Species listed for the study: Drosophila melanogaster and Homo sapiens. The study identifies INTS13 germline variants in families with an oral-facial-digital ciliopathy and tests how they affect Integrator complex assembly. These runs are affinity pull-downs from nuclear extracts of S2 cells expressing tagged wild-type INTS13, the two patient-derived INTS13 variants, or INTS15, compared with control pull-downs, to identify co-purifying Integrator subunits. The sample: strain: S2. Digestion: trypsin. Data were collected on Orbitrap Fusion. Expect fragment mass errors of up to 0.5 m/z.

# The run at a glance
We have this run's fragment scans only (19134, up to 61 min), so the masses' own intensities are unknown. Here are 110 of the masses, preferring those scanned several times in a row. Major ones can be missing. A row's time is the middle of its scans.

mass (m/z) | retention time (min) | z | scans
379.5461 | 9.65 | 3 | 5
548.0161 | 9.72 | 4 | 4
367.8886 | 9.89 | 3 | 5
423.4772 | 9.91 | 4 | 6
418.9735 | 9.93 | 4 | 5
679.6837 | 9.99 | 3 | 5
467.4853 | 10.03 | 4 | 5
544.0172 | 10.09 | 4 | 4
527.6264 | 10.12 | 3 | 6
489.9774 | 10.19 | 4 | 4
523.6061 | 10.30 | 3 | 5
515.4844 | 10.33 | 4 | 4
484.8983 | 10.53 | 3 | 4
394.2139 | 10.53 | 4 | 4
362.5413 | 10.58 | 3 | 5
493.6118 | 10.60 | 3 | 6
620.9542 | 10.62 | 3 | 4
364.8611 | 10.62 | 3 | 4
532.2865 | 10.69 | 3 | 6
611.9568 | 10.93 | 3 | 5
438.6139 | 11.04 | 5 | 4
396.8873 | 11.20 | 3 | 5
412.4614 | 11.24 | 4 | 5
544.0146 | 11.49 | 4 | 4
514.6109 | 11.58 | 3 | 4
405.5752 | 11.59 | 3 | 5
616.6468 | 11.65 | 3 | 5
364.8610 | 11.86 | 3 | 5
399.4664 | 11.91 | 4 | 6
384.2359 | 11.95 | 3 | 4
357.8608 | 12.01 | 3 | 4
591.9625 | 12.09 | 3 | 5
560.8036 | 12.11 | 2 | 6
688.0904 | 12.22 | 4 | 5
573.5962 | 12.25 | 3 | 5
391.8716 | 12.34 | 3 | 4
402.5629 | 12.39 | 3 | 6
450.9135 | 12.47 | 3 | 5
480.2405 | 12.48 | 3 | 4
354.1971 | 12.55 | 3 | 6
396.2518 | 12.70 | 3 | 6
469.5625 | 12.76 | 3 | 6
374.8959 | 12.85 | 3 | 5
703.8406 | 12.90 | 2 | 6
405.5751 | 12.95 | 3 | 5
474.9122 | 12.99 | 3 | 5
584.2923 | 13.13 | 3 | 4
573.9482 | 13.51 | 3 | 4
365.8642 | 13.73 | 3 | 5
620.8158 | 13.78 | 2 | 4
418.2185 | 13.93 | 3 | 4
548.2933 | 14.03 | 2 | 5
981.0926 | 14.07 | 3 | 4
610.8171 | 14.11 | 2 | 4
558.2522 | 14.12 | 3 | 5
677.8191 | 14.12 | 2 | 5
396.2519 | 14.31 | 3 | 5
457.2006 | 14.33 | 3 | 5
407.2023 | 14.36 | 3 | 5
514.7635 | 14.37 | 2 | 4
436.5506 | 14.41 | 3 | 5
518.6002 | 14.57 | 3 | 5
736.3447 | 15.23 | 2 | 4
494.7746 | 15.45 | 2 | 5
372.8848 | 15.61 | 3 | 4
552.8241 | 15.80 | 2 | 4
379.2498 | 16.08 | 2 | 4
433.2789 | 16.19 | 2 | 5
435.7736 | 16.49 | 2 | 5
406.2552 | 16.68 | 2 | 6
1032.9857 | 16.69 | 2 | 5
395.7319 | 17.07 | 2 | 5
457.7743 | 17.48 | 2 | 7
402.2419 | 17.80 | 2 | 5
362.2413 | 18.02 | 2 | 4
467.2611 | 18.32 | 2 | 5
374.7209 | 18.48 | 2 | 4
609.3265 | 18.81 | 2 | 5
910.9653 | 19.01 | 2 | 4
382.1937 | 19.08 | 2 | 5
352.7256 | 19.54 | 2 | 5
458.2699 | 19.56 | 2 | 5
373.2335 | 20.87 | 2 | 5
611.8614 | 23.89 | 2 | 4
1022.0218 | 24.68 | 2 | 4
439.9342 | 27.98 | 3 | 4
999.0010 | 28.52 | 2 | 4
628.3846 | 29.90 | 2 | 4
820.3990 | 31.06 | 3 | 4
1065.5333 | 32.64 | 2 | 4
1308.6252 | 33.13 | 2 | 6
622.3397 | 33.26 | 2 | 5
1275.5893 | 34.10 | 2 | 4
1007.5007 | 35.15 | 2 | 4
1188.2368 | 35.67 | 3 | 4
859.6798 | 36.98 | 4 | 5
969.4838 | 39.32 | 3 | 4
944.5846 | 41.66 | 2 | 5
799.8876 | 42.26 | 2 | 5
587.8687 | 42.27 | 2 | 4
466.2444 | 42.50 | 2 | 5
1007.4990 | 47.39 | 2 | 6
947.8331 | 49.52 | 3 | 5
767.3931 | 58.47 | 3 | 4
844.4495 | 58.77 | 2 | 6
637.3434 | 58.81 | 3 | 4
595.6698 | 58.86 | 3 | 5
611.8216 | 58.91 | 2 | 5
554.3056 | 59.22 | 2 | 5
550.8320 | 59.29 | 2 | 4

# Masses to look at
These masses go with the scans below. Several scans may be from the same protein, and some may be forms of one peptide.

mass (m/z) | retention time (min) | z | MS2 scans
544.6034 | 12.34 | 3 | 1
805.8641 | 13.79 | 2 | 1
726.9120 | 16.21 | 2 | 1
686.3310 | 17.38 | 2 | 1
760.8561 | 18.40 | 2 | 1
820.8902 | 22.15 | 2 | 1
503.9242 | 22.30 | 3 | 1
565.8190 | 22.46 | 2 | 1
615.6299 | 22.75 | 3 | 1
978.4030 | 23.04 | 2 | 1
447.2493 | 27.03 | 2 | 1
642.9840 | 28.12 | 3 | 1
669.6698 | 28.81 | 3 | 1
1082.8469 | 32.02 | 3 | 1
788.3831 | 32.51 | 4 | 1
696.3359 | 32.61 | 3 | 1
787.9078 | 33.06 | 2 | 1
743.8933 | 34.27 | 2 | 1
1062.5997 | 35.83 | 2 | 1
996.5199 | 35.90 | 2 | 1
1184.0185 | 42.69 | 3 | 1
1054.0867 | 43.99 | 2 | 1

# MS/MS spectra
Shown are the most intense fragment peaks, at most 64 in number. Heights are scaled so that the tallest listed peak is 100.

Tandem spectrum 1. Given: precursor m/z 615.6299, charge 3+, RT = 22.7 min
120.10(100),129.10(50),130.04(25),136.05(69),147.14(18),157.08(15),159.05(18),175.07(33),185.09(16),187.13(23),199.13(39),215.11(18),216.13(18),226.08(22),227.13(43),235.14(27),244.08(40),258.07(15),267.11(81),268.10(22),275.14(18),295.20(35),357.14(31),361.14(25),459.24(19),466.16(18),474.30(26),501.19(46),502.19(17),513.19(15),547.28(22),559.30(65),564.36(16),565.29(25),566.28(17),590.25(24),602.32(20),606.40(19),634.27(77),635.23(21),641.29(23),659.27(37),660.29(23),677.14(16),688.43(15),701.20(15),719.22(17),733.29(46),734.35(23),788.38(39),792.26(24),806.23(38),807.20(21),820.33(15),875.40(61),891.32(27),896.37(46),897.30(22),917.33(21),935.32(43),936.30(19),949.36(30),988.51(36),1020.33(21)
Shortlist:
- HPQAGVETEYVC[+57.0215]LWR (very high)
Matched peaks: 175.07: y1, 361.14: y2, 474.30: y3, 634.27: y4, 733.29: y5, 896.37: y6, 513.19: y7^2, 806.23: y13^2, 235.14: b2, 590.25: b6, 719.22: b7, 820.33: b8, 949.36: b9, 606.40: b11^2, 157.08: y1-18, 466.16: b9-18^2, 136.05: immonium Y, 159.05: immonium W, 635.23: y4+i, 734.35: y5+i, 897.30: y6+i

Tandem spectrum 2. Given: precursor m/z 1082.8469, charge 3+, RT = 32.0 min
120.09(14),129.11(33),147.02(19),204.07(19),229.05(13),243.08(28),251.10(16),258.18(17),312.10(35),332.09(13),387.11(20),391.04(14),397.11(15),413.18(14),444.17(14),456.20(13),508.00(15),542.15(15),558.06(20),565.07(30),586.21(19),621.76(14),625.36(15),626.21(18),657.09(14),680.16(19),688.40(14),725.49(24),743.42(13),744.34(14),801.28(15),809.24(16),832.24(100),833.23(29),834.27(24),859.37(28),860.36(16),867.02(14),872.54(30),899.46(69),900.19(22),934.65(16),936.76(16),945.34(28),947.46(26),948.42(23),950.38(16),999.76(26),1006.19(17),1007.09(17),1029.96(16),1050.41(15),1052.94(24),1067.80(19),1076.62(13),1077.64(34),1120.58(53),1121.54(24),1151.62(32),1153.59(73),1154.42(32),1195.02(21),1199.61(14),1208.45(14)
Shortlist:
- KGETGIC[+57.0215]IFAGDVTPVDIMC[+57.0215]HLPAVC[+57.0215]EEK (very high)
Matched peaks: 147.02: y1, 565.07: y4, 832.24: y7, 945.34: y8, 621.76: y10^2, 801.28: y13^2, 899.46: y15^2, 1120.58: y20^2, 586.21: b6, 859.37: b8, 625.36: b12^2, 725.49: b14^2, 1151.62: b21^2, 1208.45: b22^2, 129.11: y1-18, 387.11: y3-18, 120.09: immonium F, 833.23: y7+i, 860.36: b8+i

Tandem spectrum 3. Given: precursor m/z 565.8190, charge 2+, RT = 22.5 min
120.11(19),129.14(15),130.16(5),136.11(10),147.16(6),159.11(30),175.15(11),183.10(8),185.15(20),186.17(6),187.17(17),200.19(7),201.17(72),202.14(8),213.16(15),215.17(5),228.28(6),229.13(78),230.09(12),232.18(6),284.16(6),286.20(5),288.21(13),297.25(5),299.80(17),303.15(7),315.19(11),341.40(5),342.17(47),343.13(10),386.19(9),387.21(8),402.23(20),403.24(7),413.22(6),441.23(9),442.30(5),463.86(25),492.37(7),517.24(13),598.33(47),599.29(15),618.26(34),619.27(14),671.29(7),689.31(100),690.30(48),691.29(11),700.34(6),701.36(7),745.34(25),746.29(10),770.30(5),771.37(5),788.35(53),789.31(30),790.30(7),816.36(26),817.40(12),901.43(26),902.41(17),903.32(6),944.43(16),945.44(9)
Shortlist:
- SVQAFPNVLR (high)
Matched peaks: 175.15: y1, 288.21: y2, 387.21: y3, 598.33: y5, 299.80: y5^2, 745.34: y6, 816.36: y7, 944.43: y8, 187.17: b2, 315.19: b3, 386.19: b4, 159.11: a2, 120.11: immonium F, 599.29: y5+i, 746.29: y6+i, 817.40: y7+i, 945.44: y8+i

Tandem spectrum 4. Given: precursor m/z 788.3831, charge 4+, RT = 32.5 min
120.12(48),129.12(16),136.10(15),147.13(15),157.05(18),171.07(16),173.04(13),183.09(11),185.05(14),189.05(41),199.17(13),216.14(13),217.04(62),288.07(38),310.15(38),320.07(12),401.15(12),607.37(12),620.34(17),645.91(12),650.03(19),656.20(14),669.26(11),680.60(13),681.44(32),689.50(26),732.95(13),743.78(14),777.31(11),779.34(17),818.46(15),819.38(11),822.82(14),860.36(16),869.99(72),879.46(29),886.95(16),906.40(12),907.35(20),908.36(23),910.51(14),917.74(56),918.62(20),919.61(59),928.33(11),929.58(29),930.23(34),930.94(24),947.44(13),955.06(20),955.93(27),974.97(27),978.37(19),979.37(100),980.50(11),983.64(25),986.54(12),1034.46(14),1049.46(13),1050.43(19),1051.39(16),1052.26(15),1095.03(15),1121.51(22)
Shortlist:
- SEALDGIDYSKIPLALEEGFEYREDYK (very high)
Matched peaks: 147.13: y1, 310.15: y2, 732.95: y11^2, 930.23: y15^2, 986.54: y16^2, 1050.43: y17^2, 917.74: y23^3, 217.04: b2, 288.07: b3, 401.15: b4, 908.36: b17^2, 129.12: y1-18, 189.05: a2, 120.12: immonium F, 136.10: immonium Y

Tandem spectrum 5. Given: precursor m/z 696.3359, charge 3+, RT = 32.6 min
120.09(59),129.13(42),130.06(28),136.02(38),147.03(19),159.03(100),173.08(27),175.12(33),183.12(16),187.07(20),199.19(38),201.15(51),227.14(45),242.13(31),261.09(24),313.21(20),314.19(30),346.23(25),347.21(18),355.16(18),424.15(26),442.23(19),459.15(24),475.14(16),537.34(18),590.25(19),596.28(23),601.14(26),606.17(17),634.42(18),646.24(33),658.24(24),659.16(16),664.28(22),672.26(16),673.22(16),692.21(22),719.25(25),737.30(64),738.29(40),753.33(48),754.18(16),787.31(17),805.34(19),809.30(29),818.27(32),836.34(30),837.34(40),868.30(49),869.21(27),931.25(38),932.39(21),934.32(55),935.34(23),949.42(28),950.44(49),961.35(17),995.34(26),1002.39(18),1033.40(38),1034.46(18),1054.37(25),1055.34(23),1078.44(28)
Shortlist:
- KPSPFTFEVWDFMQEAK (very high)
Matched peaks: 147.03: y1, 475.14: y4, 606.17: y5, 753.33: y6, 868.30: y7, 1054.37: y8, 931.25: y15^2, 313.21: b3, 658.24: b6, 805.34: b7, 934.32: b8, 1033.40: b9, 129.13: y1-18, 787.31: b7-18, 120.09: immonium F, 159.03: immonium W, 754.18: y6+i, 869.21: y7+i, 1034.46: b9+i

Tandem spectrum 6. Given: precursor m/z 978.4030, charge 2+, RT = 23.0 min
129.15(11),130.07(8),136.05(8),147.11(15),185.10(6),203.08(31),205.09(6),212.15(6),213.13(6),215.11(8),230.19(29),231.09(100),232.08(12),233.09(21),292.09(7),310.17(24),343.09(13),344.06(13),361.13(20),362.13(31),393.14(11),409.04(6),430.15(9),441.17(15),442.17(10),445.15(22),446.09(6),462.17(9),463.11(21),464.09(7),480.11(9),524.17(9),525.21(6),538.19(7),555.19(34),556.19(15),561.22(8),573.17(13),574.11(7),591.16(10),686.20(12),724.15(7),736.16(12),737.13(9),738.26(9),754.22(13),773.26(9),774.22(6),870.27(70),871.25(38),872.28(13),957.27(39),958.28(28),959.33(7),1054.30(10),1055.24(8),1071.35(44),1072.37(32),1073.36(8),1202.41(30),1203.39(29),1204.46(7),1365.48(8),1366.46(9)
Shortlist:
- TEMTQYMNSPSMNMYK (very high)
Matched peaks: 147.11: y1, 310.17: y2, 441.17: y3, 555.19: y4, 686.20: y5, 773.26: y6, 870.27: y7, 957.27: y8, 1071.35: y9, 1202.41: y10, 1365.48: y11, 231.09: b2, 362.13: b3, 463.11: b4, 591.16: b5, 754.22: b6, 292.09: y2-18, 538.19: y4-17, 1054.30: y9-17, 213.13: b2-18, 344.06: b3-18, 445.15: b4-18, 573.17: b5-18, 736.16: b6-18, 203.08: a2, 136.05: immonium Y, 464.09: b4+i, 556.19: y4+i, 774.22: y6+i, 871.25: y7+i, 958.28: y8+i, 1055.24: y9-17+i, 1072.37: y9+i, 1203.39: y10+i

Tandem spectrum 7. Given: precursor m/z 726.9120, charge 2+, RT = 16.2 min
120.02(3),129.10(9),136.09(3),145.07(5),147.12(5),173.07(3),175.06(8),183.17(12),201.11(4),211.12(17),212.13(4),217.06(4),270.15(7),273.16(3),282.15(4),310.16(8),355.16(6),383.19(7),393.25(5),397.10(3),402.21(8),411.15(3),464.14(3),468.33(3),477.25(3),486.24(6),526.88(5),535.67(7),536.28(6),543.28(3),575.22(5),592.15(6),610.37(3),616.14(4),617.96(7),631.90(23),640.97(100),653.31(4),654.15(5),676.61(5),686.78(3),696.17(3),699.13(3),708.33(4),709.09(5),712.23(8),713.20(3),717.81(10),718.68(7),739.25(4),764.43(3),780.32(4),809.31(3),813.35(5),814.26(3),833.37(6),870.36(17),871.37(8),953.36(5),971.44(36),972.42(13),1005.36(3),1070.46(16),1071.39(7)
Shortlist:
- TAPLVTGTHTSLVR (very high)
Matched peaks: 175.06: y1, 575.22: y5, 813.35: y7, 870.36: y8, 971.44: y9, 486.24: y9^2, 1070.46: y10, 640.97: y12^2, 173.07: b2, 270.15: b3, 383.19: b4, 953.36: y9-18, 631.90: y12-18^2, 464.14: b5-18, 145.07: a2, 355.16: a4, 717.81: parent-18^2, 814.26: y7+i, 871.37: y8+i, 972.42: y9+i, 1071.39: y10+i

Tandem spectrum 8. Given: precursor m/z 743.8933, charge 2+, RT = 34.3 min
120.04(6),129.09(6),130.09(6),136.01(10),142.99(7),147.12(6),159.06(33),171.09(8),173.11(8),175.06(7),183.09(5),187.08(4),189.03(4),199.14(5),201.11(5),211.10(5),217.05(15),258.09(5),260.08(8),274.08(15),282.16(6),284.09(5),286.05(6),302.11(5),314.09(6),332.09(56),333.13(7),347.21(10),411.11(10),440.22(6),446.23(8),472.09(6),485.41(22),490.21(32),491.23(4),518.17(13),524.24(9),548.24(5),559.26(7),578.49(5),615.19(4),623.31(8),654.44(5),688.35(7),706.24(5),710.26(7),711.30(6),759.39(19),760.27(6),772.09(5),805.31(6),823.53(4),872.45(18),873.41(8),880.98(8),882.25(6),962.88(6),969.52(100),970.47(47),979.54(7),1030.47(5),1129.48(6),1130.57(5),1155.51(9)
Shortlist:
- TDDWPLAEIVSIK (very high)
Matched peaks: 147.12: y1, 260.08: y2, 347.21: y3, 446.23: y4, 559.26: y5, 688.35: y6, 759.39: y7, 872.45: y8, 969.52: y9, 485.41: y9^2, 1155.51: y10, 217.05: b2, 332.09: b3, 518.17: b4, 615.19: b5, 129.09: y1-18, 199.14: b2-18, 314.09: b3-18, 710.26: b6-18, 189.03: a2, 490.21: a4, 159.06: immonium W, 760.27: y7+i, 873.41: y8+i, 970.47: y9+i

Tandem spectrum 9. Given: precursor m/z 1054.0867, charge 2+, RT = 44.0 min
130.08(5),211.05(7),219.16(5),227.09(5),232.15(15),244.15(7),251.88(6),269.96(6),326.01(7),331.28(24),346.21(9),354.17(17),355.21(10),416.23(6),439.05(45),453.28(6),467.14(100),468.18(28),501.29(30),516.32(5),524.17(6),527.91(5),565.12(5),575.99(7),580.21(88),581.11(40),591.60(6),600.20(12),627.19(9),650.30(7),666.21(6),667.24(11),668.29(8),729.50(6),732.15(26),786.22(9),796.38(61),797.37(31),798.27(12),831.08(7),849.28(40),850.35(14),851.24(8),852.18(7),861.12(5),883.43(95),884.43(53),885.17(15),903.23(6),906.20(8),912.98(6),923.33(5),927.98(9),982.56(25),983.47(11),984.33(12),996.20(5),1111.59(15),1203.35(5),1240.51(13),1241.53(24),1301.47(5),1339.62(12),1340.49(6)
Shortlist:
- [-17.0265]-QELLLSTVEEVSPVVGIVGR (very high)
Matched peaks: 232.15: y2, 331.28: y3, 501.29: y5, 600.20: y6, 796.38: y8, 883.43: y9, 982.56: y10, 1111.59: y11, 1240.51: y12, 1339.62: y13, 354.17: b3, 467.14: b4, 580.21: b5, 667.24: b6, 650.30: b6-17, 849.28: b8-18, 326.01: a3, 468.18: b4+i, 581.11: b5+i, 797.37: y8+i, 884.43: y9+i, 983.47: y10+i, 1340.49: y13+i

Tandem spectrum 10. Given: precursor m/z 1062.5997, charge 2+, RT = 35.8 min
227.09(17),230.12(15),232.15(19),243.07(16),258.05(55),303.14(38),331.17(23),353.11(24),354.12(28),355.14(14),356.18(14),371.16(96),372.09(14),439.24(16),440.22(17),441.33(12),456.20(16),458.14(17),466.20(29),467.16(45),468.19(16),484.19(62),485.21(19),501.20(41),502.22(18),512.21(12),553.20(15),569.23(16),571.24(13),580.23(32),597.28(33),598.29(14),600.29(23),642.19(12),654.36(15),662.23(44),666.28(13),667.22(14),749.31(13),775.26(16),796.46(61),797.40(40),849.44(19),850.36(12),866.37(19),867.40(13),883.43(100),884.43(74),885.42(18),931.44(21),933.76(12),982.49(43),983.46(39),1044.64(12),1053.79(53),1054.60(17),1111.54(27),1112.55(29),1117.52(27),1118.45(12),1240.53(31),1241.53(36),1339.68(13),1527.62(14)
Relative to scan 9, the neutral mass is about 17.03 Da heavier. The peaks in common include that scan's y5, y6, y8, y9, y10, y11, y12 and y13. Shifted by that mass: scan 9's b3 to 371.16, b4 to 484.19, b5 to 597.28.
Shortlist:
- QELLLSTVEEVSPVVGIVGR (very high)
Matched peaks: 232.15: y2, 331.17: y3, 501.20: y5, 600.29: y6, 796.46: y8, 883.43: y9, 982.49: y10, 1111.54: y11, 1240.53: y12, 1339.68: y13, 1527.62: y15, 258.05: b2, 371.16: b3, 484.19: b4, 597.28: b5, 1241.53: b11, 353.11: b3-18, 354.12: b3-17, 466.20: b4-18, 467.16: b4-17, 580.23: b5-17, 666.28: b6-18, 667.22: b6-17, 866.37: b8-18, 230.12: a2, 456.20: a4, 569.23: a5, 1053.79: parent-18^2, 372.09: b3+i, 468.19: b4-17+i, 485.21: b4+i, 502.22: y5+i, 598.29: b5+i, 797.40: y8+i

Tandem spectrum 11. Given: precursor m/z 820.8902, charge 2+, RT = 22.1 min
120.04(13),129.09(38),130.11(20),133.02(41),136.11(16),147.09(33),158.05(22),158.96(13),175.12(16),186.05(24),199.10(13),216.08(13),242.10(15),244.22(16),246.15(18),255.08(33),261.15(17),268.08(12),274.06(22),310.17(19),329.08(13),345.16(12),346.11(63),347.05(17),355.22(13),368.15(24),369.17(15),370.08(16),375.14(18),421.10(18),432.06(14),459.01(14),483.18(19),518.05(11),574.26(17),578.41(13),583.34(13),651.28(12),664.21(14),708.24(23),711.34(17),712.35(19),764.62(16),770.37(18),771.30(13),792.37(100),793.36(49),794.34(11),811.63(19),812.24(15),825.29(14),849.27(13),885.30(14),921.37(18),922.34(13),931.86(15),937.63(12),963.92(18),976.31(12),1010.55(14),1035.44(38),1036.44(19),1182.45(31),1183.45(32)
Shortlist:
- NAC[+57.0215]LFNEPGSQIYK (very high)
Matched peaks: 147.09: y1, 310.17: y2, 792.37: y7, 921.37: y8, 1035.44: y9, 1182.45: y10, 186.05: b2, 346.11: b3, 849.27: b7, 129.09: y1-18, 329.08: b3-17, 158.05: a2, 120.04: immonium F, 136.11: immonium Y, 793.36: y7+i, 922.34: y8+i, 1036.44: y9+i

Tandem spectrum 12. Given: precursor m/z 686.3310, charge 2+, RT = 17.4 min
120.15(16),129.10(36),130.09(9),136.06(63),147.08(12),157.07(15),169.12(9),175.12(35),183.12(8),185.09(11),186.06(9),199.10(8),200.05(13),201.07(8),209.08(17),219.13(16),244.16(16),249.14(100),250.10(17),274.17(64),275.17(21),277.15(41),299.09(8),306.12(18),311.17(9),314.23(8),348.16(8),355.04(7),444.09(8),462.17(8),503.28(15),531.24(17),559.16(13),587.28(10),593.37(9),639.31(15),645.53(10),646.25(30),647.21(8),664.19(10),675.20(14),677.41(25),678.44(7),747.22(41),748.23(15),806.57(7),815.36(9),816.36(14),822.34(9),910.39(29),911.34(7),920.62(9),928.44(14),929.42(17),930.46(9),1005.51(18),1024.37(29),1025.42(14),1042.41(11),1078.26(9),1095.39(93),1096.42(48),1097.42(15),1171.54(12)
Shortlist:
- YIANYTDENIR (very high)
Matched peaks: 175.12: y1, 531.24: y4, 646.25: y5, 747.22: y6, 910.39: y7, 1024.37: y8, 1095.39: y9, 277.15: b2, 348.16: b3, 462.17: b4, 157.07: y1-18, 444.09: b4-18, 249.14: a2, 677.41: parent-18^2, 647.21: y5+i, 748.23: y6+i, 911.34: y7+i, 1025.42: y8+i, 1096.42: y9+i

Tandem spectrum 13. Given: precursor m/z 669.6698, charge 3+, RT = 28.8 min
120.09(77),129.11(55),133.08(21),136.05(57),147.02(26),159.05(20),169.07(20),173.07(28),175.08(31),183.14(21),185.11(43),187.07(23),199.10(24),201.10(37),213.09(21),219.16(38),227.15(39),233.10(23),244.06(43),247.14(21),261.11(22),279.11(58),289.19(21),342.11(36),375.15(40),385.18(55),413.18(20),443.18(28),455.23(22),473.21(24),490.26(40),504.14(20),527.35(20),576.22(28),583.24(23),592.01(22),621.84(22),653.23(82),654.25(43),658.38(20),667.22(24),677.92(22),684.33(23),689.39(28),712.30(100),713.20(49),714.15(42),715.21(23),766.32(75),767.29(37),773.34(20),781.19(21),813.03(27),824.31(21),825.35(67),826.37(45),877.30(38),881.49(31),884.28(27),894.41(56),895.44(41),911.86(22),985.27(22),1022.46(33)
Shortlist:
- RLDPTELC[+57.0215]QQLYDSIR (very high)
Matched peaks: 175.08: y1, 375.15: y3, 490.26: y4, 653.23: y5, 766.32: y6, 894.41: y7, 1022.46: y8, 592.01: y9^2, 385.18: b3, 583.24: b5, 712.30: b6, 825.35: b7, 413.18: b7^2, 985.27: b8, 677.92: b11^2, 473.21: y4-17, 129.11: a1, 684.33: a6, 136.05: immonium Y, 654.25: y5+i, 713.20: b6+i, 767.29: y6+i, 826.37: b7+i, 895.44: y7+i

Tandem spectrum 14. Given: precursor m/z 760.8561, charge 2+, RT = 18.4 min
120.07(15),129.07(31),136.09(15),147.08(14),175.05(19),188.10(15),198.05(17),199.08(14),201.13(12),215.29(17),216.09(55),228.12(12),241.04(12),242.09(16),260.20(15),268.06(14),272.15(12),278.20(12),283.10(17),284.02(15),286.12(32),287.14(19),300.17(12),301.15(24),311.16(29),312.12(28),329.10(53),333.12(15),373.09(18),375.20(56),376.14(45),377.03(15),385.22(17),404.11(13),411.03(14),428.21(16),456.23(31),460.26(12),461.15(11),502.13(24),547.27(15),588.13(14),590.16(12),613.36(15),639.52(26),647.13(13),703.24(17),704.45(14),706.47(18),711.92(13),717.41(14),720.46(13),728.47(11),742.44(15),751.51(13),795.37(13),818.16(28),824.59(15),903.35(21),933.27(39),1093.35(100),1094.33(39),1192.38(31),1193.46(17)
Shortlist:
- NTLVC[+57.0215]DDLEQGTR (very high)
Matched peaks: 175.05: y1, 333.12: y3, 461.15: y4, 590.16: y5, 933.27: y8, 1093.35: y9, 547.27: y9^2, 1192.38: y10, 216.09: b2, 329.10: b3, 428.21: b4, 588.13: b5, 198.05: b2-18, 411.03: b4-17, 301.15: a3, 903.35: a8, 703.24: y6 or b6, 818.16: b7 or y7, 1094.33: y9+i, 1193.46: y10+i

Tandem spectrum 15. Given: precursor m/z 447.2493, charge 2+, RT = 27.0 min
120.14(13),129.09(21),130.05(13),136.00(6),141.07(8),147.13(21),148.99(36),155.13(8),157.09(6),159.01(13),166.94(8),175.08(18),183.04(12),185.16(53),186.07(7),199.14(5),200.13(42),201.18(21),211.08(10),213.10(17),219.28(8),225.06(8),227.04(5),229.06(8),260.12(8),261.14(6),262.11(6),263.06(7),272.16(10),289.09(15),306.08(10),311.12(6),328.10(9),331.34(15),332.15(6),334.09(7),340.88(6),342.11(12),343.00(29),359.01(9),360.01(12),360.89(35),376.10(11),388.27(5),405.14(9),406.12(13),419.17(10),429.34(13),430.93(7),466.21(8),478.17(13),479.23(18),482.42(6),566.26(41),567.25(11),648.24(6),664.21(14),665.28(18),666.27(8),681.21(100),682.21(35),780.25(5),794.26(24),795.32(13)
Shortlist:
- VLDFLMR (very high)
Matched peaks: 175.08: y1, 306.08: y2, 419.17: y3, 566.26: y4, 681.21: y5, 794.26: y6, 213.10: b2, 328.10: b3, 157.09: y1-18, 289.09: y2-17, 311.12: b3-17, 185.16: a2, 120.14: immonium F, 567.25: y4+i, 682.21: y5+i, 795.32: y6+i

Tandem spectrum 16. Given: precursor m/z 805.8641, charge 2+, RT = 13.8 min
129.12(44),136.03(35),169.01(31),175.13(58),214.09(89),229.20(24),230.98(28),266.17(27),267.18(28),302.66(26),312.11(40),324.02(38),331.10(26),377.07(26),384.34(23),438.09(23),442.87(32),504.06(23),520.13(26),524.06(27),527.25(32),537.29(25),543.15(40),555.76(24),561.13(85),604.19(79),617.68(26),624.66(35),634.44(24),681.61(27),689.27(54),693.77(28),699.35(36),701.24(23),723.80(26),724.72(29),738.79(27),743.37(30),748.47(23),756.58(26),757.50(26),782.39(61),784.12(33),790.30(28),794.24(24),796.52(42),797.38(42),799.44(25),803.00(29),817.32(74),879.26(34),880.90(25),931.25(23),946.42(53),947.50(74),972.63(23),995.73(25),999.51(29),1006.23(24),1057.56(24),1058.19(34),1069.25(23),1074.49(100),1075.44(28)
Shortlist:
- VNYC[+57.0215]QEQQGSLER (very high)
Matched peaks: 175.13: y1, 561.13: y5, 689.27: y6, 817.32: y7, 946.42: y8, 1074.49: y9, 617.68: y10^2, 699.35: y11^2, 756.58: y12^2, 214.09: b2, 377.07: b3, 537.29: b4, 794.24: b6, 520.13: b4-17, 796.52: parent-18^2, 136.03: immonium Y, 1075.44: y9+i

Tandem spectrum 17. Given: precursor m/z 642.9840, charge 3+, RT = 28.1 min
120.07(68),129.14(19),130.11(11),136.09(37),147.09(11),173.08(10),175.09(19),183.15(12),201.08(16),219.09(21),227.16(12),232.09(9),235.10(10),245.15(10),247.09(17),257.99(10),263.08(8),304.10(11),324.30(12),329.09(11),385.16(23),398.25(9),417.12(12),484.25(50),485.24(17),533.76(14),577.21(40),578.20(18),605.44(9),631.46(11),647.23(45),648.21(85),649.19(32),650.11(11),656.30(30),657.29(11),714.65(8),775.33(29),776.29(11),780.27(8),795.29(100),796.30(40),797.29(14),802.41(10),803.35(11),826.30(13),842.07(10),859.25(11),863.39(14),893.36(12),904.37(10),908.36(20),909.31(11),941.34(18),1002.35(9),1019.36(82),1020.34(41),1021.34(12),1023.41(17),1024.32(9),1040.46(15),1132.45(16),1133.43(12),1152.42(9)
Shortlist:
- RLDVYQEDIFAC[+57.0215]LER (very high)
Matched peaks: 175.09: y1, 304.10: y2, 417.12: y3, 577.21: y4, 648.21: y5, 795.29: y6, 398.25: y6^2, 908.36: y7, 1023.41: y8, 1152.42: y9, 385.16: b3, 484.25: b4, 647.23: b5, 324.30: b5^2, 775.33: b6, 904.37: b7, 1019.36: b8, 1132.45: b9, 803.35: b13-18^2, 120.07: immonium F, 136.09: immonium Y, 485.24: b4+i, 578.20: y4+i, 649.19: y5+i, 776.29: b6+i, 796.30: y6+i, 909.31: y7+i, 1020.34: b8+i, 1024.32: y8+i, 1133.43: b9+i

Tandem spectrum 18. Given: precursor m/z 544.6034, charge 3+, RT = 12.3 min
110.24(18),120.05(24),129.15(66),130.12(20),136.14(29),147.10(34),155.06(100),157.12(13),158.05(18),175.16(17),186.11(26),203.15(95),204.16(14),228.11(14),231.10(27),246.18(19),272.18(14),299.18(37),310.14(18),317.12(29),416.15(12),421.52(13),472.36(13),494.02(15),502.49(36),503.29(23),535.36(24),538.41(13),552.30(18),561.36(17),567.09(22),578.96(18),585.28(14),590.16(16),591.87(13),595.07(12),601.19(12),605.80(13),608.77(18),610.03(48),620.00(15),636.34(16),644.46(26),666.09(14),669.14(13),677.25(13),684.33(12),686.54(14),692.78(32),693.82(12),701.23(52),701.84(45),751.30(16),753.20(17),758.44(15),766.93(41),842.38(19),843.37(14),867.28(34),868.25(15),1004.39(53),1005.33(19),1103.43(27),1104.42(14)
Shortlist:
- VMNAIVHNNNNTYK (very high)
Matched peaks: 147.10: y1, 310.14: y2, 753.20: y6, 867.28: y7, 1004.39: y8, 502.49: y8^2, 1103.43: y9, 552.30: y9^2, 608.77: y10^2, 644.46: y11^2, 701.23: y12^2, 766.93: y13^2, 231.10: b2, 416.15: b4, 203.15: a2, 317.12: a3, 136.14: immonium Y, 868.25: y7+i, 1005.33: y8+i, 1104.42: y9+i

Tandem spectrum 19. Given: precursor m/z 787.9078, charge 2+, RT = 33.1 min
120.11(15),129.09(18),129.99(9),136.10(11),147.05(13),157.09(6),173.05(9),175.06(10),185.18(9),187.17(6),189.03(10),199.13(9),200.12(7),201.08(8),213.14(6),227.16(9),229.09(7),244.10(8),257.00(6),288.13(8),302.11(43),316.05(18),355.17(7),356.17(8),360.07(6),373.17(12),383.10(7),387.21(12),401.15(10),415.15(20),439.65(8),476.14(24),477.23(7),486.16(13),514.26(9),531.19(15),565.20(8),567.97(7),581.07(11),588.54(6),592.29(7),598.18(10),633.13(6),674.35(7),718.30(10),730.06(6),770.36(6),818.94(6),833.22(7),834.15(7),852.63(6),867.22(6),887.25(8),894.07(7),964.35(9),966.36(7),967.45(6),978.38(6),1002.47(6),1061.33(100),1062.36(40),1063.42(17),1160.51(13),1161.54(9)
Shortlist:
- GMIIVPMDLEPGFR (very high)
Matched peaks: 175.06: y1, 476.14: y4, 718.30: y6, 833.22: y7, 964.35: y8, 1061.33: y9, 531.19: y9^2, 1160.51: y10, 581.07: y10^2, 189.03: b2, 302.11: b3, 415.15: b4, 514.26: b5, 157.09: y1-18, 387.21: a4, 486.16: a5, 120.11: immonium F, 477.23: y4+i, 1062.36: y9+i, 1161.54: y10+i

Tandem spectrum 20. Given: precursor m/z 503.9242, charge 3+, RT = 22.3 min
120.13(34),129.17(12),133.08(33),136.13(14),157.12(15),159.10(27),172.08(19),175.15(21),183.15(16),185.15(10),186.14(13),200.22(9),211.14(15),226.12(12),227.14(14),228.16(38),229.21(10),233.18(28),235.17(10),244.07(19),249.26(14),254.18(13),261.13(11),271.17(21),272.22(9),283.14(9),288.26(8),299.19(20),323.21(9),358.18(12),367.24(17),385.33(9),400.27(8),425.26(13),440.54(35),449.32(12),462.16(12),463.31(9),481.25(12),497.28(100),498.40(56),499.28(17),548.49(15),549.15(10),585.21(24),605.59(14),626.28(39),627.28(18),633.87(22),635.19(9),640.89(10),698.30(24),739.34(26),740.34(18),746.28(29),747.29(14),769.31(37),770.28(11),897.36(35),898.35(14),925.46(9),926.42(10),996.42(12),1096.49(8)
Shortlist:
- DQGNVVQALC[+57.0215]HLR (very high)
Matched peaks: 175.15: y1, 288.26: y2, 425.26: y3, 585.21: y4, 698.30: y5, 769.31: y6, 385.33: y6^2, 897.36: y7, 449.32: y7^2, 996.42: y8, 548.49: y9^2, 605.59: y10^2, 633.87: y11^2, 244.07: b2, 925.46: b9, 770.28: y6+i, 898.35: y7+i

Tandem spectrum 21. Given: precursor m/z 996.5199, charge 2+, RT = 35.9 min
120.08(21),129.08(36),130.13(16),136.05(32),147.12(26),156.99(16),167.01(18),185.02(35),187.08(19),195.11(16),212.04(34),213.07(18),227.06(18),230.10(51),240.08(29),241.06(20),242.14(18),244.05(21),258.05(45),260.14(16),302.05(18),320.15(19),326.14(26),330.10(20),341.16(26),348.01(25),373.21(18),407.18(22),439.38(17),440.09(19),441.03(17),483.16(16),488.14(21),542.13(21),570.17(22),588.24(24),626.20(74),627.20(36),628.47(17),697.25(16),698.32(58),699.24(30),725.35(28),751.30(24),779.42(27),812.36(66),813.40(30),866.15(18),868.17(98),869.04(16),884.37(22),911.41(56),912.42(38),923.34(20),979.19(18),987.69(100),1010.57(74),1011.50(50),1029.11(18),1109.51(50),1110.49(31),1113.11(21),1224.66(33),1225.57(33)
Shortlist:
- QEPSYYDVVVNPIDLLK (very high)
Matched peaks: 147.12: y1, 260.14: y2, 373.21: y3, 488.14: y4, 698.32: y6, 812.36: y7, 911.41: y8, 1010.57: y9, 1109.51: y10, 1224.66: y11, 868.17: y15^2, 258.05: b2, 129.08: y1-18, 240.08: b2-18, 588.24: b5-17, 751.30: b6-17, 866.15: b7-17, 230.10: a2, 987.69: parent-18^2, 136.05: immonium Y, 699.24: y6+i, 813.40: y7+i, 912.42: y8+i, 1011.50: y9+i, 1110.49: y10+i

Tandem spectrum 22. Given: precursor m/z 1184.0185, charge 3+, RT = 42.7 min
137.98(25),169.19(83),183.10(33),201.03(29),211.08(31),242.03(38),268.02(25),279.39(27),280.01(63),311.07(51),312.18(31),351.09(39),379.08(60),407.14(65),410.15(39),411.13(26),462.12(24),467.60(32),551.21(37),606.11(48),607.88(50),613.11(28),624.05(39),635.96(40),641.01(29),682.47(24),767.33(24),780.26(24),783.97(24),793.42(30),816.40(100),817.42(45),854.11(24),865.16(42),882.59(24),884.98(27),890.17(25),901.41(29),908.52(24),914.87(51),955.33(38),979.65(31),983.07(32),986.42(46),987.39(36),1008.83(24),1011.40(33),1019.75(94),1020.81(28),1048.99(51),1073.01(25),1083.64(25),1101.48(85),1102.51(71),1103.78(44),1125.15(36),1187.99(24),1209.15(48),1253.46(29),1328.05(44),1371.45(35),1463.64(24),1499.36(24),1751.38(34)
Shortlist:
- ISPASAPGVIQIPAPIPLPVPAPIPAVLSVSEAQPR (high)
Matched peaks: 986.42: y9, 1253.46: y12, 914.87: y18^2, 1019.75: y20^2, 1125.15: y22^2, 1209.15: y24^2, 201.03: b2, 780.26: b9, 1008.83: b21^2, 183.10: b2-18, 901.41: b19-18^2, 1083.64: b23-18^2, 1463.64: y14 or y29^2, 987.39: y9+i

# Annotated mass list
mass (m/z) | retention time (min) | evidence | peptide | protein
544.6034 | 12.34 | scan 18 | VMNAIVHNNNNTYK | GIP
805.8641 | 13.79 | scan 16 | VNYC[+57.0215]QEQQGSLER | glu
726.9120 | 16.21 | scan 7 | TAPLVTGTHTSLVR | Tango4
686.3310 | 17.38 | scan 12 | YIANYTDENIR | MED7
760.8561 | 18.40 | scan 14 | NTLVC[+57.0215]DDLEQGTR | glu
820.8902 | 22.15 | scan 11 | NAC[+57.0215]LFNEPGSQIYK | polybromo-RA
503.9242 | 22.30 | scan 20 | DQGNVVQALC[+57.0215]HLR | polybromo-RA
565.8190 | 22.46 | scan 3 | SVQAFPNVLR | polybromo-RA
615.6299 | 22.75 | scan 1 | HPQAGVETEYVC[+57.0215]LWR | polybromo-RA
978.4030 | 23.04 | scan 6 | TEMTQYMNSPSMNMYK | apt-RB
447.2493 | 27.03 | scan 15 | VLDFLMR | glu
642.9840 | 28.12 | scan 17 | RLDVYQEDIFAC[+57.0215]LER | polybromo-RA
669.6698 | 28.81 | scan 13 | RLDPTELC[+57.0215]QQLYDSIR | polybromo-RA
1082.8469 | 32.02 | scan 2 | KGETGIC[+57.0215]IFAGDVTPVDIMC[+57.0215]HLPAVC[+57.0215]EEK | NHP2
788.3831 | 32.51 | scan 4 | SEALDGIDYSKIPLALEEGFEYREDYK | apt-RB
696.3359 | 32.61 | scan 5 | KPSPFTFEVWDFMQEAK | apt-RB
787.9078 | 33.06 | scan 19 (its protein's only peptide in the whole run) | GMIIVPMDLEPGFR | RE54151p (Q8SXR5) (rests on one peptide)
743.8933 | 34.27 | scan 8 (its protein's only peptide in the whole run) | TDDWPLAEIVSIK | Tip60 (rests on one peptide)
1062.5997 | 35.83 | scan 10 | QELLLSTVEEVSPVVGIVGR | polybromo-RA
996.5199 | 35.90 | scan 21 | QEPSYYDVVVNPIDLLK | polybromo-RA
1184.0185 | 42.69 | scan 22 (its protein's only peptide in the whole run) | ISPASAPGVIQIPAPIPLPVPAPIPAVLSVSEAQPR | SD01194p (Q058R5) (rests on one peptide)
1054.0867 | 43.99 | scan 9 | [-17.0265]-QELLLSTVEEVSPVVGIVGR | polybromo-RA

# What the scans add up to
- Scans 1, 3, 9, 10, 11, 13, 17, 20 and 21: 8 peptides of FI03643p (polybromo-RA, B7FNJ0). These scans cover residues 71-86, 108-124, 294-307, 847-861, 1202-1221, 1465-1479, 1487-1496 and 1653-1665 of its 1680 residues.
- Scans 4, 5 and 6: 3 peptides of Regulatory protein zeste (apt-RB, D3DMD0). These scans cover residues 76-91, 189-205 and 210-236 of its 523 residues.
- Scans 14, 15 and 16: 3 peptides of Structural maintenance of chromosomes protein (glu, Q9U6I2). These scans cover residues 604-610, 720-732 and 804-816 of its 1409 residues.